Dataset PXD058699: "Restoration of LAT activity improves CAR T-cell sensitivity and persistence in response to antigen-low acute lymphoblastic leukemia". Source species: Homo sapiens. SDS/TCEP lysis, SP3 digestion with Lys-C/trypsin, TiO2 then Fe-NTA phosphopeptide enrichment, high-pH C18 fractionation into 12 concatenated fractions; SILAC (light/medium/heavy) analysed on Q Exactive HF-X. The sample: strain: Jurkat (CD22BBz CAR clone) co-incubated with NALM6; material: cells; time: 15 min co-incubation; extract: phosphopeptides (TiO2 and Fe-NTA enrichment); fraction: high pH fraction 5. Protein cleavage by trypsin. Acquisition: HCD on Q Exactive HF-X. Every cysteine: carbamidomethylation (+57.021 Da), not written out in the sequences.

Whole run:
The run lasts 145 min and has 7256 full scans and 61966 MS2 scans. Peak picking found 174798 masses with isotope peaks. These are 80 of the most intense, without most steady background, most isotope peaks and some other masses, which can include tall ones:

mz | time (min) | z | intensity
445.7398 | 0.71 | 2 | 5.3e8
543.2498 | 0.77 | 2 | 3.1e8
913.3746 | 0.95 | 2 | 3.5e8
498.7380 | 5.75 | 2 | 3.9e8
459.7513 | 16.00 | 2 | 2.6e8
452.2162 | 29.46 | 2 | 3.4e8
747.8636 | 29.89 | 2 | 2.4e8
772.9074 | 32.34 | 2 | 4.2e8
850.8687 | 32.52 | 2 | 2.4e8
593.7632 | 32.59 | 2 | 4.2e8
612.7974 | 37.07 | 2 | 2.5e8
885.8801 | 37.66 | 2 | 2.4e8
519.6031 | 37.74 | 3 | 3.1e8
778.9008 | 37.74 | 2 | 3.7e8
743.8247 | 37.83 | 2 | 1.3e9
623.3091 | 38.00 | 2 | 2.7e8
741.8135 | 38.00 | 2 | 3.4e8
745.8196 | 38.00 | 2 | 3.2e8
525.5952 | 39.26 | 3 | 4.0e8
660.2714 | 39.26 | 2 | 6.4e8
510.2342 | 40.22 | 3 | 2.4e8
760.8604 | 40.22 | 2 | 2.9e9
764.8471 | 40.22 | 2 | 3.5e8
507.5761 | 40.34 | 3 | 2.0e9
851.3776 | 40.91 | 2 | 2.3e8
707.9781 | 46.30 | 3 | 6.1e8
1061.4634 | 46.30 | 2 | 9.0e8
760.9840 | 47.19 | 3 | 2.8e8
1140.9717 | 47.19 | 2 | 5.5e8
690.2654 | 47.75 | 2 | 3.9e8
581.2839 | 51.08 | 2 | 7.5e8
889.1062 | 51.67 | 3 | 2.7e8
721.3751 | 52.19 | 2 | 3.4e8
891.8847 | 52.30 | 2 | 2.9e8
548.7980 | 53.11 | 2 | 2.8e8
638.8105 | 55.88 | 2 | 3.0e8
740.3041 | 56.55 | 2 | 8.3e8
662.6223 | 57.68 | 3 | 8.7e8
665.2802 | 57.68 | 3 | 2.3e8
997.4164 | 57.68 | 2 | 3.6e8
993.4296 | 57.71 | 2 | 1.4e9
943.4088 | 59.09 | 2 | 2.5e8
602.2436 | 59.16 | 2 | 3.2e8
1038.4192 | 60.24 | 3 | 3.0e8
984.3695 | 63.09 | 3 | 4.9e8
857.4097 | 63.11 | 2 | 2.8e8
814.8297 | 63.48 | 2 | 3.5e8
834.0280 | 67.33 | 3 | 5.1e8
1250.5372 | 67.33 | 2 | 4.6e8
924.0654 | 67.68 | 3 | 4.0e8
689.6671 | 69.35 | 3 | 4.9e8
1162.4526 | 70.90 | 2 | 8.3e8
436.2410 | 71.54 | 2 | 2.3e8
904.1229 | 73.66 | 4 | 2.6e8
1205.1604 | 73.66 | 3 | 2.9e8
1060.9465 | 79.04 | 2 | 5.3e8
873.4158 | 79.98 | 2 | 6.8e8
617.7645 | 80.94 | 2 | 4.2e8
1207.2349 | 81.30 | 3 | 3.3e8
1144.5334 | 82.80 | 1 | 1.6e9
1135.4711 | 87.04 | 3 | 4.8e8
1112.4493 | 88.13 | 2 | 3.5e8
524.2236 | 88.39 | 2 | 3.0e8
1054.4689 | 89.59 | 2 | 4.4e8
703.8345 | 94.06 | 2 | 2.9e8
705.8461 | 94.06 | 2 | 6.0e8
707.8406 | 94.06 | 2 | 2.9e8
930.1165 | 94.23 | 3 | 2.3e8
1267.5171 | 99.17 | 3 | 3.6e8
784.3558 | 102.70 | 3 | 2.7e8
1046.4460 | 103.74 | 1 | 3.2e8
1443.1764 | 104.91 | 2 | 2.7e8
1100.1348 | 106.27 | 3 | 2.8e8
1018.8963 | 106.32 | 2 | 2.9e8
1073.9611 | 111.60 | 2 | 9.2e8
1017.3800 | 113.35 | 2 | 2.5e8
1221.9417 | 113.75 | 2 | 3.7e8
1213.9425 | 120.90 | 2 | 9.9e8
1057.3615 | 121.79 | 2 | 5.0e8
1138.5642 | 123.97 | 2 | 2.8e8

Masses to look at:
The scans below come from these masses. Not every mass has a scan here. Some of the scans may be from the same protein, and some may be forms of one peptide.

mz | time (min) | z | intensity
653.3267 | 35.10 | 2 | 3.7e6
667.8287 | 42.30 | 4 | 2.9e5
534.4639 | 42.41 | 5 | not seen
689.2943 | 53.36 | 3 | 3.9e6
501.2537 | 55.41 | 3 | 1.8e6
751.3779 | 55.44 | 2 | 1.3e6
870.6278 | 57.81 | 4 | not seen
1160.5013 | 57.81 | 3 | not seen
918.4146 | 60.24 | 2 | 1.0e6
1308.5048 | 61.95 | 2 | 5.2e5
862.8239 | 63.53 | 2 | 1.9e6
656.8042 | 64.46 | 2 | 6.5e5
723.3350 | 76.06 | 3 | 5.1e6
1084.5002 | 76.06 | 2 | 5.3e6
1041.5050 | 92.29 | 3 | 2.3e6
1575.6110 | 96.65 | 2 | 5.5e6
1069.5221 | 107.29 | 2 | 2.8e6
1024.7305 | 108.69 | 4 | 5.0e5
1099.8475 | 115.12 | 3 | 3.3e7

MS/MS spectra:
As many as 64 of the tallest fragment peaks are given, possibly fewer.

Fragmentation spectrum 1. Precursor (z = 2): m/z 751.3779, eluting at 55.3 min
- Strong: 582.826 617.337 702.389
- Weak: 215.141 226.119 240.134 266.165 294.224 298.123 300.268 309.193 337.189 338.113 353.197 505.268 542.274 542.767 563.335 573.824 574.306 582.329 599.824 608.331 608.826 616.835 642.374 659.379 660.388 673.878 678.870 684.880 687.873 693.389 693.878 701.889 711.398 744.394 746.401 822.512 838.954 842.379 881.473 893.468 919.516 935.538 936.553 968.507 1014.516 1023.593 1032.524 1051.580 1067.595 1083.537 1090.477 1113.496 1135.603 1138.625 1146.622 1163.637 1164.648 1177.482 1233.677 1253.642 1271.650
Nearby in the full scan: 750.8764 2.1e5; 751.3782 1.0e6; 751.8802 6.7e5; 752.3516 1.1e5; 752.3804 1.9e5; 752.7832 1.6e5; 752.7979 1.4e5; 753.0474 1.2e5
Assigned peaks: 266.165 y2 +DK[Label:2H(4)]; 353.197 y3 +S; 563.335 y5 +PL; 660.388 y6 +P; 822.512 y7 +R[Label:13C(6)]; 936.553 y8 +N; 1067.595 y9 +M; 1164.648 y10 +P; 582.826 y10(2+); 338.113 b3 +GIS[Phospho]; 842.379 b7; 642.374 y6-H2O; 919.516 y8-NH3; 573.824 y10-H2O(2+); 1233.677 y11-H3PO4; 617.337 y11-H3PO4(2+); 673.878 y12-H3PO4(2+); 240.134 b3-H3PO4; 337.189 b4-H3PO4; 744.394 b7-H3PO4; 1051.580 b10-H3PO4; 1138.625 b11-H3PO4; 1253.642 b12-H3PO4; 702.389 parent-H3PO4(2+); 505.268 int. PMNR[Label:13C(6)]
Likeliest peptide: GIS[Phospho]PMNR[Label:13C(6)]PPLSDK[Label:2H(4)], 0.99
Protein: UAP56-interacting factor (FYTTD1, Q96QD9)

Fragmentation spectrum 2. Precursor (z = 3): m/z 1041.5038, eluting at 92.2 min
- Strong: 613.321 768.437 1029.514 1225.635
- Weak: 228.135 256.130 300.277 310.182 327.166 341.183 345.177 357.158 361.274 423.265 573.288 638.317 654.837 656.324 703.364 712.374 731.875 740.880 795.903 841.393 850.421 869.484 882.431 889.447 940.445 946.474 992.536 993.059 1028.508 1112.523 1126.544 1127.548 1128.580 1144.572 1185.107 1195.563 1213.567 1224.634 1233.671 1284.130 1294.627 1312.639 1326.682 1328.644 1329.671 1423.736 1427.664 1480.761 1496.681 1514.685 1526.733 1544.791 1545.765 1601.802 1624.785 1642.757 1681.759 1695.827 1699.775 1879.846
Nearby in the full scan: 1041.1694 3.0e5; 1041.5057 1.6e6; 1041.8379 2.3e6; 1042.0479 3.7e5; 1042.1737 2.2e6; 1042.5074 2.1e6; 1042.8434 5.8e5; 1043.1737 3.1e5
Assigned peaks: 310.182 y2 +ER[Label:13C(6)]; 423.265 y3 +L; 768.437 y6 +PTF; 869.484 y7 +T; 1029.514 y8 +C; 1128.580 y9 +V; 1225.635 y10 +P; 613.321 y10(2+); 1326.682 y11 +T; 1423.736 y12 +P; 712.374 y12(2+); 1480.761 y13 +G; 740.880 y13(2+); 1185.107 y21(2+); 345.177 b4; 573.288 b6 +LD; 1112.523 b10; 1213.567 b11 +T; 1312.639 b12 +V; 1427.664 b13 +D; 1514.685 b14 +S; 1642.757 b15 +Q; 1699.775 b16 +G; 654.837 y11-H2O(2+); 703.364 y12-H2O(2+); 731.875 y13-H2O(2+); 795.903 y14-H2O(2+); 946.474 y17-H2O(2+); 1284.130 y23-H3PO4(2+); 327.166 b4-H2O; 656.324 b7-H3PO4; 1195.563 b11-H2O; 1294.627 b12-H2O; 1496.681 b14-H2O; 1601.802 b16-H3PO4; 1681.759 b16-H2O; 841.393 b16-H2O(2+); 940.445 b18-H2O(2+); 256.130 int. GPT; 357.158 int. PVC
Likeliest peptide: VSGTLDT[Phospho]PEK[Label:2H(4)]TVDSQGPTPVCTPTFLER[Label:13C(6)], 0.99
Protein: MKI67 FHA domain-interacting nucleolar phosphoprotein (NIFK, Q9BYG3)

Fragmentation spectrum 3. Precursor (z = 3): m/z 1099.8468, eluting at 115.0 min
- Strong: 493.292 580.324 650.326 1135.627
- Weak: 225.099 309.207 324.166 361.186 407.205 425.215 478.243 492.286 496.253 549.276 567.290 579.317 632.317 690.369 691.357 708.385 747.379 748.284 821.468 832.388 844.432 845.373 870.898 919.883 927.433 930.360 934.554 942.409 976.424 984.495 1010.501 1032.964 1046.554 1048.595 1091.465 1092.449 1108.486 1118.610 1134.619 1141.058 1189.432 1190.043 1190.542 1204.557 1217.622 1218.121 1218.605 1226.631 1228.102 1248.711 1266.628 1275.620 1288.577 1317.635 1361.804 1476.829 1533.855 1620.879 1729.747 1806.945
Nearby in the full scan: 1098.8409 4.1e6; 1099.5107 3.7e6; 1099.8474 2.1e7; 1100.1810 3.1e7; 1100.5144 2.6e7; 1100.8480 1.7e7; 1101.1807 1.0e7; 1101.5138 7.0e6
Assigned peaks: 309.207 y3 +SAK[Label:2H(4)]; 493.292 y5 +PS; 580.324 y6 +S; 708.385 y7 +Q; 821.468 y8 +L; 934.554 y9 +L; 1048.595 y10 +N; 1135.627 y11 +S; 1248.711 y12 +L; 1361.804 y13 +L; 1476.829 y14 +D; 1533.855 y15 +G; 1620.879 y16 +S; 1806.945 y18 +GE; 1275.620 y25(2+); 225.099 b2 +HS; 324.166 b3 +V; 425.215 b4 +T; 496.253 b5 +A; 567.290 b6 +A; 942.409 b9 +T[Phospho]PP; 690.369 y7-H2O; 691.357 y7-NH3; 1118.610 y11-NH3; 1226.631 y25-H3PO4(2+); 407.205 b4-H2O; 478.243 b5-H2O; 549.276 b6-H2O; 650.326 b7-H3PO4; 747.379 b8-H3PO4; 844.432 b9-H3PO4; 1108.486 b11-H3PO4; 919.883 b19-H3PO4(2+); 976.424 b20-H3PO4(2+); 1032.964 b21-H3PO4(2+); 1190.043 b24-H3PO4(2+); 1190.542 b24-H3PO4(2+) isotope
Likeliest peptide: HSVTAAT[Phospho]PPPS[Phospho]PTSGESGDLLSNLLQSPSSAK[Label:2H(4)], 0.95
Protein: Exportin-6 (XPO6, Q96QU8)

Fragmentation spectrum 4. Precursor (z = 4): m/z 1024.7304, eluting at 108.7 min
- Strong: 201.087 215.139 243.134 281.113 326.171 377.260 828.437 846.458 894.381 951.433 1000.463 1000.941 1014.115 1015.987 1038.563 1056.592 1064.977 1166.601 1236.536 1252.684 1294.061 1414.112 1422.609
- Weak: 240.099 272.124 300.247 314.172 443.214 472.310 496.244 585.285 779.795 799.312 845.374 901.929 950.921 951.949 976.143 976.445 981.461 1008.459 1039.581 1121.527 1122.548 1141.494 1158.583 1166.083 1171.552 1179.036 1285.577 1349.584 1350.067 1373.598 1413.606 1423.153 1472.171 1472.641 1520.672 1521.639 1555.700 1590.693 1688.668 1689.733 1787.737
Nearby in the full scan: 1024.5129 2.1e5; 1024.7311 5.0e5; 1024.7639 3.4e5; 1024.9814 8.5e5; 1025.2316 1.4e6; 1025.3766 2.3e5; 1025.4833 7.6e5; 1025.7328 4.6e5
Assigned peaks: 377.260 y3 +PVR[Label:13C(6)]; 1141.494 y9; 1688.668 y14; 1787.737 y15 +V; 894.381 y15(2+); 950.921 y16(2+) +I; 1000.463 y17(2+) +V; 1064.977 y18(2+) +E; 1121.527 y19(2+) +I; 1179.036 y20(2+) +D; 1236.536 y21(2+) +D; 1294.061 y22(2+) +D; 1422.609 y24(2+) +EQ; 1520.672 y26(2+) +PV; 1014.115 y26(3+); 243.134 b2 +EL; 314.172 b3 +A; 443.214 b4 +E; 585.285 b6 +AA; 846.458 b8 +K[Label:2H(4)]E; 1056.592 b10 +PL; 1590.693 y14-H3PO4; 845.374 y15-H3PO4(2+); 901.929 y16-H3PO4(2+); 1015.987 y18-H3PO4(2+); 1349.584 y23-NH3(2+); 1373.598 y24-H3PO4(2+); 1413.606 y24-H2O(2+); 1414.112 y24-NH3(2+); 1423.153 y25-H3PO4(2+); 496.244 b5-H2O; 828.437 b8-H2O; 1038.563 b10-H2O; 1039.581 b10-NH3; 215.139 a2; 201.087 int. AE; 272.124 int. AEA; 326.171 int. PVE; 472.310 int. K[Label:2H(4)]EPL
Likeliest peptide: ELAEAAK[Label:2H(4)]EPLPVEQDDDIEVIVDETSDHTEETS[Phospho]PVR[Label:13C(6)], 0.65 / ELAEAAK[Label:2H(4)]EPLPVEQDDDIEVIVDETSDHTEET[Phospho]SPVR[Label:13C(6)], 0.15 / ELAEAAK[Label:2H(4)]EPLPVEQDDDIEVIVDETSDHT[Phospho]EETSPVR[Label:13C(6)], 0.10
Localization is not certain.
Protein: Autophagy-related protein 16-1 (ATG16L1, Q676U5)

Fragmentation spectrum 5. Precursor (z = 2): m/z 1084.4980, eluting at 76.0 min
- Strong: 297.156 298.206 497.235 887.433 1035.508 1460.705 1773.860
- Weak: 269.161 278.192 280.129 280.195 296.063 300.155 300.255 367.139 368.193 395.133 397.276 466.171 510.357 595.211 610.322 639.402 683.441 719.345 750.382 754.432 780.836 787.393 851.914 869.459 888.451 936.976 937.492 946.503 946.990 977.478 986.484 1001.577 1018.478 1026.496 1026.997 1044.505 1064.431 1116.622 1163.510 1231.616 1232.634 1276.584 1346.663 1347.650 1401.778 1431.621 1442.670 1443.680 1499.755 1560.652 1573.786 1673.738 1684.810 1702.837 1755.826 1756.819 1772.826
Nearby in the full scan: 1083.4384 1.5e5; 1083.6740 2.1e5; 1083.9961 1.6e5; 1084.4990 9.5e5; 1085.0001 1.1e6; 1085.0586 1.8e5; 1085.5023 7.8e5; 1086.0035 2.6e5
Assigned peaks: 298.206 y2 +FK[Label:2H(4)]; 397.276 y3 +V; 510.357 y4 +I; 639.402 y5 +E; 754.432 y6 +D; 869.459 y7 +D; 1001.577 y8 +K[Label:2H(4)]; 1116.622 y9 +D; 1231.616 y10 +D; 1346.663 y11 +D; 1460.705 y12 +N; 1573.786 y13 +L; 787.393 y13(2+); 1702.837 y14 +E; 851.914 y14(2+); 1773.860 y15 +A; 887.433 y15(2+); 936.976 y16(2+) +V; 296.063 b2 +S[Phospho]Q; 395.133 b3 +V; 466.171 b4 +A; 595.211 b5 +E; 280.195 y2-H2O; 1442.670 y12-H2O; 1443.680 y12-NH3; 1684.810 y14-H2O; 1755.826 y15-H2O; 1756.819 y15-NH3; 297.156 b3-H3PO4; 368.193 b4-H3PO4; 497.235 b5-H3PO4; 610.322 b6-H3PO4; 1431.621 b13-H3PO4; 1560.652 b14-H3PO4; 780.836 b14-H3PO4(2+); 1673.738 b15-H3PO4; 1772.826 b16-H3PO4; 367.139 a3; 1035.508 parent-H3PO4(2+); 300.155 int. VAE
Likeliest peptide: S[Phospho]QVAELNDDDK[Label:2H(4)]DDEIVFK[Label:2H(4)], 0.99
Protein: MKI67 FHA domain-interacting nucleolar phosphoprotein (NIFK, Q9BYG3)

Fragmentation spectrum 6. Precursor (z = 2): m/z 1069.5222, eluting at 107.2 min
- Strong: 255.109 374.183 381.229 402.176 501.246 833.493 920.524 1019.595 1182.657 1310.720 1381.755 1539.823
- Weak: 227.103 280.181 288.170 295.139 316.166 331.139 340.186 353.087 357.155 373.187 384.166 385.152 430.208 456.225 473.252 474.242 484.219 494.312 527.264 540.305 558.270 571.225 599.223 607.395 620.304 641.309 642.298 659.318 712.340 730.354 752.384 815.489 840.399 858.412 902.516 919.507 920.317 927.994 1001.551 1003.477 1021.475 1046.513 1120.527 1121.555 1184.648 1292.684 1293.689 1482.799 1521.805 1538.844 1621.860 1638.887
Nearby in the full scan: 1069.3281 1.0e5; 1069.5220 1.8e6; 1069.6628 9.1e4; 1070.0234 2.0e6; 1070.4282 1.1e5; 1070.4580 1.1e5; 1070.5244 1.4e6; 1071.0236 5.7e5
Assigned peaks: 280.181 y2 +EK[Label:2H(4)]; 381.229 y3 +T; 494.312 y4 +L; 607.395 y5 +L; 833.493 y7 +PE; 920.524 y8 +S; 1019.595 y9 +V; 1182.657 y10 +Y; 1310.720 y11 +Q; 1381.755 y12 +A; 1482.799 y13 +T; 1539.823 y14 +G; 1638.887 y15 +V; 353.087 b3 +ANS[Phospho]; 599.223 b5 +FV; 815.489 y7-H2O; 902.516 y8-H2O; 1293.689 y11-NH3; 1521.805 y14-H2O; 1621.860 y15-NH3; 927.994 y17-H3PO4(2+); 255.109 b3-H3PO4; 402.176 b4-H3PO4; 501.246 b5-H3PO4; 558.270 b6-H3PO4; 659.318 b7-H3PO4; 730.354 b8-H3PO4; 858.412 b9-H3PO4; 1021.475 b10-H3PO4; 571.225 a5; 227.103 int. PE; 340.186 int. PEL
Likeliest peptide: ANS[Phospho]FVGTAQYVSPELLTEK[Label:2H(4)], 0.99
Protein: 3-phosphoinositide-dependent protein kinase 1 (PDPK1, O15530) (or a close relative)

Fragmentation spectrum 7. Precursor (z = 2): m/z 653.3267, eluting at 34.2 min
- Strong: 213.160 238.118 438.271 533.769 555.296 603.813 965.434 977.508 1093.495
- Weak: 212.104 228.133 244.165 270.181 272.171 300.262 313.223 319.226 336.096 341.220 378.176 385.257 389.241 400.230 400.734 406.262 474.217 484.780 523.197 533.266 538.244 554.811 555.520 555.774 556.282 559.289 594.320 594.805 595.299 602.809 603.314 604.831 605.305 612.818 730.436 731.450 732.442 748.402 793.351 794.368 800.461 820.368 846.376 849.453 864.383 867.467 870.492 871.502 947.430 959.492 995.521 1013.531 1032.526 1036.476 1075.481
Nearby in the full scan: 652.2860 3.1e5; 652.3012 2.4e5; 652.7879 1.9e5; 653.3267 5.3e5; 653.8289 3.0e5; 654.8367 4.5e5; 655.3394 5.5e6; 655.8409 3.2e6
Assigned peaks: 244.165 y2 +PK; 438.271 y4 +PP; 793.351 y7 +TSS[Phospho]; 864.383 y8 +A; 1036.476 y10 +AT; 1093.495 y11 +G; 213.160 b2 +LV; 270.181 b3 +G; 341.220 b4 +A; 965.434 b10; 594.320 y6-H3PO4; 846.376 y8-H2O; 474.217 y9-H2O(2+); 995.521 y11-H3PO4; 1075.481 y11-H2O; 538.244 y11-H2O(2+); 867.467 b10-H3PO4; 947.430 b10-H2O; 313.223 a4; 228.133 int. VGA
Likeliest peptide: LVGATATSS[Phospho]PPPK, 0.65 / LVGATATS[Phospho]SPPPK, 0.25
Localization is not certain.
Protein: UAP56-interacting factor (FYTTD1, Q96QD9)

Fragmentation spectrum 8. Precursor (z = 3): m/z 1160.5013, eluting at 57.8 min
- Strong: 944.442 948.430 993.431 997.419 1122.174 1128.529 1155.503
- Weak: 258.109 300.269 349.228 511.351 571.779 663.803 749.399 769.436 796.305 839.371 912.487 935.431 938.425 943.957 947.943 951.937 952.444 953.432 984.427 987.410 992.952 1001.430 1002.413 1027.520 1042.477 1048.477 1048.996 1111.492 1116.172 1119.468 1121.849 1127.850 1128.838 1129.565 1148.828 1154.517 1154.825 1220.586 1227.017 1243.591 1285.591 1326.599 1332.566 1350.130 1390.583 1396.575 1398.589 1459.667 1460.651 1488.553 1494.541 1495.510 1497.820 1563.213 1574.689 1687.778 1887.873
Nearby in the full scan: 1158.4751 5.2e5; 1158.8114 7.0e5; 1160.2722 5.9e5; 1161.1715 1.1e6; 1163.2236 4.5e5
Assigned peaks: 912.487 y8; 1027.520 y9 +D; 1243.591 y11 +DT; 1459.667 y13 +SE; 1574.689 y14 +D; 1687.778 y15 +I; 1048.477 y18(2+) +R[Label:13C(6)]MD; 1154.517 y20(2+) +PD; 1220.586 y21(2+) +K[Label:2H(4)]; 258.109 b2 +QE; 839.371 b13(2+); 1227.017 b20(2+); 1002.413 b16-NH3(2+); 1127.850 parent-H3PO4(3+); 1154.825 parent-NH3(3+)
Likeliest peptide: QEVES[Phospho]EEEK[Label:2H(4)]PDR[Label:13C(6)]MDIDSEDTDSNTSLQTR[Label:13C(6)], 0.90
Protein: Cysteine-rich protein 2-binding protein (KAT14, Q9H8E8)

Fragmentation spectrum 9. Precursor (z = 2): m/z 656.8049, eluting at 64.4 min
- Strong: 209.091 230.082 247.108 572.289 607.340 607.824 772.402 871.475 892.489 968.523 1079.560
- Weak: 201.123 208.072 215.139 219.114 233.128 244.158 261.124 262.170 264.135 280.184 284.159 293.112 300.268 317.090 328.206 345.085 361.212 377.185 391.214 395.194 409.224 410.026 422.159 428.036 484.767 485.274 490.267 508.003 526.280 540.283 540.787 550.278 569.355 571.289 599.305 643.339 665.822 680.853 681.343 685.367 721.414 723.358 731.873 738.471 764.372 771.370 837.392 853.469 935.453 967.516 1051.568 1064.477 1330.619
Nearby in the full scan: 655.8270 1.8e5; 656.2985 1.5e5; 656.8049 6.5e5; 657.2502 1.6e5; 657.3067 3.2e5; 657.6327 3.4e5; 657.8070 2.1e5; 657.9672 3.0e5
Assigned peaks: 280.184 y2 +EK[Label:2H(4)]; 409.224 y3 +E; 572.289 y4 +Y; 685.367 y5 +I; 772.402 y6 +S; 871.475 y7 +V; 968.523 y8 +P; 484.767 y8(2+); 345.085 b2 +YT[Phospho]; 262.170 y2-H2O; 391.214 y3-H2O; 853.469 y7-H2O; 1051.568 y9-H3PO4; 526.280 y9-H3PO4(2+); 247.108 b2-H3PO4; 643.339 b6-H3PO4; 935.453 b8-H3PO4; 317.090 a2; 201.123 int. SI; 284.159 int. PVS; 293.112 int. YE; 422.159 int. YEE
Likeliest peptide: YT[Phospho]PVSIYEEK[Label:2H(4)], 0.99
Protein: Cysteine-rich protein 2-binding protein (KAT14, Q9H8E8)

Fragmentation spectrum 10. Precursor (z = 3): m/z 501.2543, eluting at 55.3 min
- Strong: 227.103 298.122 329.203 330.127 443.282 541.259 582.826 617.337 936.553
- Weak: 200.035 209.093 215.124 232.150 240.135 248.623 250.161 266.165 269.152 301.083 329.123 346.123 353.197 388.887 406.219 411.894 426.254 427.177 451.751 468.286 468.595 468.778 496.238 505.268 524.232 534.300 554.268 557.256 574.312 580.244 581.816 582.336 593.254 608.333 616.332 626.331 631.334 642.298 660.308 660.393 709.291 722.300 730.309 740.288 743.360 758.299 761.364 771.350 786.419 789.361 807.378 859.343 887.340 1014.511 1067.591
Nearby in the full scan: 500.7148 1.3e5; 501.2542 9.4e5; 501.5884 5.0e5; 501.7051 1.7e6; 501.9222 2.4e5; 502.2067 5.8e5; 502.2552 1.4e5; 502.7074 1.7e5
The same neutral mass as scan 1, at another charge and at about the same time. Recurring here: scan 1's y2, y3, y6, y8, y9 and y10(2+).
Assigned peaks: 266.165 y2 +DK[Label:2H(4)]; 353.197 y3 +S; 660.393 y6 +PPL; 936.553 y8 +NR[Label:13C(6)]; 468.778 y8(2+); 1067.591 y9 +M; 534.300 y9(2+); 582.826 y10(2+) +P; 388.887 y10(3+); 574.312 y10-NH3(2+); 617.337 y11-H3PO4(2+); 240.135 b3-H3PO4; 468.595 parent-H3PO4(3+); 505.268 int. PMNR[Label:13C(6)]
Likeliest peptide: GIS[Phospho]PMNR[Label:13C(6)]PPLSDK[Label:2H(4)], 0.99
Protein: UAP56-interacting factor (FYTTD1, Q96QD9)

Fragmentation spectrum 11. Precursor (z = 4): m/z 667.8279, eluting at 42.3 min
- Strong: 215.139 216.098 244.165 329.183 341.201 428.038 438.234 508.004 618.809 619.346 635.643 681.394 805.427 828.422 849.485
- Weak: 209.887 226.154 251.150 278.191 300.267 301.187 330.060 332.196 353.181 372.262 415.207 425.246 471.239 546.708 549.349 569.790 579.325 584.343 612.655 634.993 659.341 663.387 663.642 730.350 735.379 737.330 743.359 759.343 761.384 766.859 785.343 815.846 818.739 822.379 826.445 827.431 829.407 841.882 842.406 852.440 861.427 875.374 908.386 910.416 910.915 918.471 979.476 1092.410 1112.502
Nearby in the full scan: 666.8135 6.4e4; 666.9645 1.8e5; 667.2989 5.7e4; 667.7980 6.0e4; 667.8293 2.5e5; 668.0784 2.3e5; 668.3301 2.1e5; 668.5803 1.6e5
Assigned peaks: 244.165 y2 +PK; 372.262 y3 +K; 584.343 y5 +PD; 681.394 y6 +P; 341.201 y6(2+); 849.485 y8 +PA; 425.246 y8(2+); 805.427 y15(2+); 918.471 y17(2+) +PE; 612.655 y17(3+); 216.098 b3 +SGA; 329.183 b4 +I; 579.325 b6 +LH; 785.343 b15(2+); 841.882 b16(2+) +L; 910.416 b17(2+) +H; 226.154 y2-H2O; 663.387 y6-H2O; 332.196 y6-H2O(2+); 735.379 b8-H3PO4; 861.427 b17-H3PO4(2+); 301.187 a4; 251.150 int. LH; 438.234 int. PPDK; 910.915 b17(2+) isotope
Likeliest peptide: SGAILHSS[Phospho]PESASHQLHPAPPDKPK, 0.80 / SGAILHS[Phospho]SPESASHQLHPAPPDKPK, 0.20
Localization is not certain.
Protein: Leucine zipper putative tumor suppressor 1 (LZTS1, Q9Y250)

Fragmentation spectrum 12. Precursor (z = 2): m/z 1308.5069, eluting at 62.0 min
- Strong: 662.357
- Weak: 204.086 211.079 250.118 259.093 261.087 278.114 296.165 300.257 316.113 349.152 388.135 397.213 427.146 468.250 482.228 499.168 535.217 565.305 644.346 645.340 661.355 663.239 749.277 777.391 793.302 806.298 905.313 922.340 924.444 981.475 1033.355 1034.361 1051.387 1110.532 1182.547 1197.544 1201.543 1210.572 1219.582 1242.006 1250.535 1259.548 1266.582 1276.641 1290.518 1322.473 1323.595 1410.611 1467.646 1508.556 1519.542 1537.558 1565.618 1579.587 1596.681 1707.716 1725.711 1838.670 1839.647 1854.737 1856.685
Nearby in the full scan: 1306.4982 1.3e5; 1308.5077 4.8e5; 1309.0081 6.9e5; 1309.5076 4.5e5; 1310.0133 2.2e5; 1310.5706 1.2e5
Assigned peaks: 296.165 y2 +DR[Label:13C(6)]; 397.213 y3 +T; 468.250 y4 +A; 565.305 y5 +P; 662.357 y6 +P; 777.391 y7 +D; 924.444 y8 +F; 981.475 y9 +G; 1110.532 y10 +E; 1197.544 y11 +S; 1565.618 y15; 278.114 b2 +NY; 349.152 b3 +A; 535.217 b5 +GE; 793.302 b7 +EE; 922.340 b8 +E; 1051.387 b9 +E; 1839.647 b17; 644.346 y6-H2O; 645.340 y6-NH3; 1266.582 y12-H3PO4; 1323.595 y13-H3PO4; 1410.611 y14-H3PO4; 1467.646 y15-H3PO4; 1596.681 y16-H3PO4; 1725.711 y17-H3PO4; 1854.737 y18-H3PO4; 261.087 b2-NH3; 905.313 b8-NH3; 1033.355 b9-H2O; 1034.361 b9-NH3; 1537.558 b15-H3PO4; 1856.685 b18-H3PO4; 250.118 a2; 259.093 int. EE; 316.113 int. GEE; 388.135 int. EEE; 482.228 int. PPATD
Likeliest peptide: NYAGEEEEEGSGS[Phospho]SEGFDPPATDR[Label:13C(6)], 0.80 / NYAGEEEEEGSGSS[Phospho]EGFDPPATDR[Label:13C(6)], 0.10 / NYAGEEEEEGS[Phospho]GSSEGFDPPATDR[Label:13C(6)], 0.05
Localization is not certain.
Protein: Y-box-binding protein 3 (YBX3, P16989)

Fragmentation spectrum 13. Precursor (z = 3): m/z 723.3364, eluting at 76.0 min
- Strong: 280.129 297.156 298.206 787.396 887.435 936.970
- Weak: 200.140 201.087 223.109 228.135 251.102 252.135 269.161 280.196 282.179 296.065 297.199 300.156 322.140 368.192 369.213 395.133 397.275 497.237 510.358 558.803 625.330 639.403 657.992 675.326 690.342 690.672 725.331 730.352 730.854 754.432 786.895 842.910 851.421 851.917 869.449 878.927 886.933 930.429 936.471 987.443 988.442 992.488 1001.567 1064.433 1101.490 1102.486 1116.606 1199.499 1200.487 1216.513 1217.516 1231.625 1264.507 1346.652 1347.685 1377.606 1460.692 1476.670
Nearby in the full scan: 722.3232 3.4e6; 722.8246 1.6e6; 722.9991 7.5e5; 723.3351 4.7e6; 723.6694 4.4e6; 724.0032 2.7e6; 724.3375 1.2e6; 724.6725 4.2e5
Same neutral mass as scan 5, at another charge and at about the same time. Recurring here: that scan's y9, y10, y11, y12, y13(2+), y14(2+), y15(2+) and y16(2+).
Assigned peaks: 298.206 y2 +FK[Label:2H(4)]; 397.275 y3 +V; 510.358 y4 +I; 639.403 y5 +E; 754.432 y6 +D; 869.449 y7 +D; 1001.567 y8 +K[Label:2H(4)]; 1116.606 y9 +D; 558.803 y9(2+); 1231.625 y10 +D; 1346.652 y11 +D; 1460.692 y12 +N; 730.854 y12(2+); 787.396 y13(2+) +L; 851.917 y14(2+) +E; 887.435 y15(2+) +A; 936.970 y16(2+) +V; 296.065 b2 +S[Phospho]Q; 395.133 b3 +V; 280.196 y2-H2O; 842.910 y14-H2O(2+); 878.927 y15-NH3(2+); 992.488 y17-NH3(2+); 297.156 b3-H3PO4; 368.192 b4-H3PO4; 497.237 b5-H3PO4; 690.672 parent-H3PO4(3+); 200.140 int. QV-CO; 201.087 int. AE; 228.135 int. QV; 300.156 int. VAE
Likeliest peptide: S[Phospho]QVAELNDDDK[Label:2H(4)]DDEIVFK[Label:2H(4)], 0.99
Protein: MKI67 FHA domain-interacting nucleolar phosphoprotein (NIFK, Q9BYG3)

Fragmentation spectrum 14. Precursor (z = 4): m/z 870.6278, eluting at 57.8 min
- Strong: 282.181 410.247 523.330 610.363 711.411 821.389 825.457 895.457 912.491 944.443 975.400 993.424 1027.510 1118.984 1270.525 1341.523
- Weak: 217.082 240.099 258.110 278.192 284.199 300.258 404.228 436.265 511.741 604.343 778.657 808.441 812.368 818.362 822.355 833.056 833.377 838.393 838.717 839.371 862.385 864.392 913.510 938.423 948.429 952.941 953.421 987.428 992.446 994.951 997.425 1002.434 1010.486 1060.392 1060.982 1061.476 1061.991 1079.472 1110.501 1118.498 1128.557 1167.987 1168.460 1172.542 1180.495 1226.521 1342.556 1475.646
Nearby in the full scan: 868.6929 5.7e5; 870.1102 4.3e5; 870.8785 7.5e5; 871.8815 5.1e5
Same neutral mass as scan 8, at another charge and at about the same time. The peaks in common include scan 8's b2, b13(2+), y8 and y9.
Assigned peaks: 282.181 y2 +TR[Label:13C(6)]; 410.247 y3 +Q; 523.330 y4 +L; 610.363 y5 +S; 711.411 y6 +T; 825.457 y7 +N; 912.491 y8 +S; 1027.510 y9 +D; 1128.557 y10 +T; 258.110 b2 +QE; 839.371 b13(2+); 953.421 b15(2+) +DI; 1118.984 b18(2+) +DSE; 808.441 y7-NH3; 404.228 y7-H2O(2+); 895.457 y8-NH3; 1010.486 y9-NH3; 240.099 b2-H2O; 1167.987 b19-NH3(2+); 217.082 int. SE
Likeliest peptide: QEVES[Phospho]EEEK[Label:2H(4)]PDR[Label:13C(6)]MDIDSEDTDSNTSLQTR[Label:13C(6)], 0.85 / QEVESEEEK[Label:2H(4)]PDR[Label:13C(6)]MDIDS[Phospho]EDTDSNTSLQTR[Label:13C(6)], 0.05
Localization is not certain.
Protein: Cysteine-rich protein 2-binding protein (KAT14, Q9H8E8)

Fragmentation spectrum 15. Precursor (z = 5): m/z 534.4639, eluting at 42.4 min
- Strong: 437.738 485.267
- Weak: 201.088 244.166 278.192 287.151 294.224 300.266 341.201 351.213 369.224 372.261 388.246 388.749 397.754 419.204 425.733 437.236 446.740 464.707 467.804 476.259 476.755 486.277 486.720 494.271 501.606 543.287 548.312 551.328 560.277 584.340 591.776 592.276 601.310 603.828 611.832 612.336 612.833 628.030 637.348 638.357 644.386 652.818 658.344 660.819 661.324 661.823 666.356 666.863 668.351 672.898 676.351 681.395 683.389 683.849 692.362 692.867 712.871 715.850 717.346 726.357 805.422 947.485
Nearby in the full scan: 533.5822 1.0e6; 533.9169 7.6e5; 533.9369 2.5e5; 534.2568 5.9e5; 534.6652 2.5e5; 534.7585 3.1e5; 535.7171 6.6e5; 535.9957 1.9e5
Assigned peaks: 244.166 y2 +PK; 372.261 y3 +K; 584.340 y5 +PD; 681.395 y6 +P; 341.201 y6(2+); 805.422 y15(2+); 666.356 b7; 485.267 y9-NH3(2+); 560.277 b12-H3PO4(2+); 476.259 int. QLHP
Likeliest peptide: SGAILHSS[Phospho]PESASHQLHPAPPDKPK, 0.80 / none of these, 0.20
Protein: Leucine zipper putative tumor suppressor 1 (LZTS1, Q9Y250), if the peptide is right

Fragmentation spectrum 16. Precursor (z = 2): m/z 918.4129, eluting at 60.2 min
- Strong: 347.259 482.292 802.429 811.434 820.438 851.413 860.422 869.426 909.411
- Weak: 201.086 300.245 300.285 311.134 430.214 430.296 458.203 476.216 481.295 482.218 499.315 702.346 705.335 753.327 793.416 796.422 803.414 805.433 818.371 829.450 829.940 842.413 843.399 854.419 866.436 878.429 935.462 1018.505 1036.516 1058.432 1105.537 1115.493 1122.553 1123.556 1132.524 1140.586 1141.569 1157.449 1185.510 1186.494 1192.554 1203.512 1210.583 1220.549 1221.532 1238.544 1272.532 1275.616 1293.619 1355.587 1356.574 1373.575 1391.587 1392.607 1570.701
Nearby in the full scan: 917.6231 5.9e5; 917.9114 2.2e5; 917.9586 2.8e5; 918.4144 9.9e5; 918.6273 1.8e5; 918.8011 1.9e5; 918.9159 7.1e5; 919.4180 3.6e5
Assigned peaks: 347.259 y3 +PVK[Label:2H(4)]; 702.346 y6 +SST[Phospho]; 1132.524 y9 +R[Label:13C(6)]S[Phospho]T; 818.371 y14(2+); 201.086 b2 +EA; 476.216 b5 +AGF; 866.436 b8 +LDR[Label:13C(6)]; 1221.532 b11 +S[Phospho]TS; 430.296 y4-H3PO4; 1115.493 y9-NH3; 311.134 b4-H2O; 458.203 b5-H2O; 935.462 b9-H3PO4; 1036.516 b10-H3PO4; 1123.556 b11-H3PO4; 1203.512 b11-H2O; 1210.583 b12-H3PO4; 1391.587 b13-H3PO4; 869.426 parent-H3PO4(2+); 909.411 parent-H2O(2+)
Likeliest peptide: EAAGFLDR[Label:13C(6)]S[Phospho]TSST[Phospho]PVK[Label:2H(4)], 0.60 / EAAGFLDR[Label:13C(6)]STSS[Phospho]T[Phospho]PVK[Label:2H(4)], 0.15 / EAAGFLDR[Label:13C(6)]ST[Phospho]SST[Phospho]PVK[Label:2H(4)], 0.15 / EAAGFLDR[Label:13C(6)]STS[Phospho]ST[Phospho]PVK[Label:2H(4)], 0.10
Localization is not certain.
Protein: Cysteine-rich protein 2-binding protein (KAT14, Q9H8E8)

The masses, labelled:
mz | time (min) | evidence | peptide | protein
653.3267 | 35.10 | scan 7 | LVGATATSS[Phospho]PPPK (site uncertain) | FYTTD1
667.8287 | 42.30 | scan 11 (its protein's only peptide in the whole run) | SGAILHSS[Phospho]PESASHQLHPAPPDKPK (site uncertain) | LZTS1 (rests on one peptide)
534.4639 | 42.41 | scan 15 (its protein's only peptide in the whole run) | SGAILHSS[Phospho]PESASHQLHPAPPDKPK (uncertain) | LZTS1, if the peptide is right (rests on one peptide)
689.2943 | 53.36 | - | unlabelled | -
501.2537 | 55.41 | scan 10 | GIS[Phospho]PMNR[Label:13C(6)]PPLSDK[Label:2H(4)] | FYTTD1
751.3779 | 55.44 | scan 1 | GIS[Phospho]PMNR[Label:13C(6)]PPLSDK[Label:2H(4)] | FYTTD1
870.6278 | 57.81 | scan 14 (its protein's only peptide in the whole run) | QEVES[Phospho]EEEK[Label:2H(4)]PDR[Label:13C(6)]MDIDSEDTDSNTSLQTR[Label:13C(6)] (site uncertain) | KAT14 (rests on one peptide)
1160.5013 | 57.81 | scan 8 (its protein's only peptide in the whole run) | QEVES[Phospho]EEEK[Label:2H(4)]PDR[Label:13C(6)]MDIDSEDTDSNTSLQTR[Label:13C(6)] | KAT14 (rests on one peptide)
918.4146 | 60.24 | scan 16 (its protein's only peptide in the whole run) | EAAGFLDR[Label:13C(6)]S[Phospho]TSST[Phospho]PVK[Label:2H(4)] (site uncertain) | KAT14 (rests on one peptide)
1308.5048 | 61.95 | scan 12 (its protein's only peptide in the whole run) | NYAGEEEEEGSGS[Phospho]SEGFDPPATDR[Label:13C(6)] (site uncertain) | YBX3 (rests on one peptide)
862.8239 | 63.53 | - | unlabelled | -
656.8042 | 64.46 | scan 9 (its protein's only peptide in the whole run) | YT[Phospho]PVSIYEEK[Label:2H(4)] | KAT14 (rests on one peptide)
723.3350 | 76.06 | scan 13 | S[Phospho]QVAELNDDDK[Label:2H(4)]DDEIVFK[Label:2H(4)] | NIFK
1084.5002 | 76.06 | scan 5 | S[Phospho]QVAELNDDDK[Label:2H(4)]DDEIVFK[Label:2H(4)] | NIFK
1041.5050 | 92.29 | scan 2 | VSGTLDT[Phospho]PEK[Label:2H(4)]TVDSQGPTPVCTPTFLER[Label:13C(6)] | NIFK
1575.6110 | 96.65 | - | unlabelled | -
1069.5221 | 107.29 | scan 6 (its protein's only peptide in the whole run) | ANS[Phospho]FVGTAQYVSPELLTEK[Label:2H(4)] | PDPK1 (or a close relative) (rests on one peptide)
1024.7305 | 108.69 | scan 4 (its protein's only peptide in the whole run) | ELAEAAK[Label:2H(4)]EPLPVEQDDDIEVIVDETSDHTEETS[Phospho]PVR[Label:13C(6)] (site uncertain) | ATG16L1 (rests on one peptide)
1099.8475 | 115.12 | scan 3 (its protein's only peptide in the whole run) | HSVTAAT[Phospho]PPPS[Phospho]PTSGESGDLLSNLLQSPSSAK[Label:2H(4)] | XPO6 (rests on one peptide)

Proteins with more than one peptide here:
- Scans 1, 7 and 10: 2 peptides of UAP56-interacting factor (FYTTD1, Q96QD9). These scans cover residues 8-20 and 116-128 of its 318 residues.
- Scans 2, 5 and 13: 2 peptides of MKI67 FHA domain-interacting nucleolar phosphoprotein (NIFK, Q9BYG3). These scans cover residues 217-244 and 247-264 of its 293 residues.
- Scans 8, 9, 14 and 16: 3 peptides of Cysteine-rich protein 2-binding protein (KAT14, Q9H8E8). These scans cover residues 277-292, 412-440 and 460-469 of its 782 residues.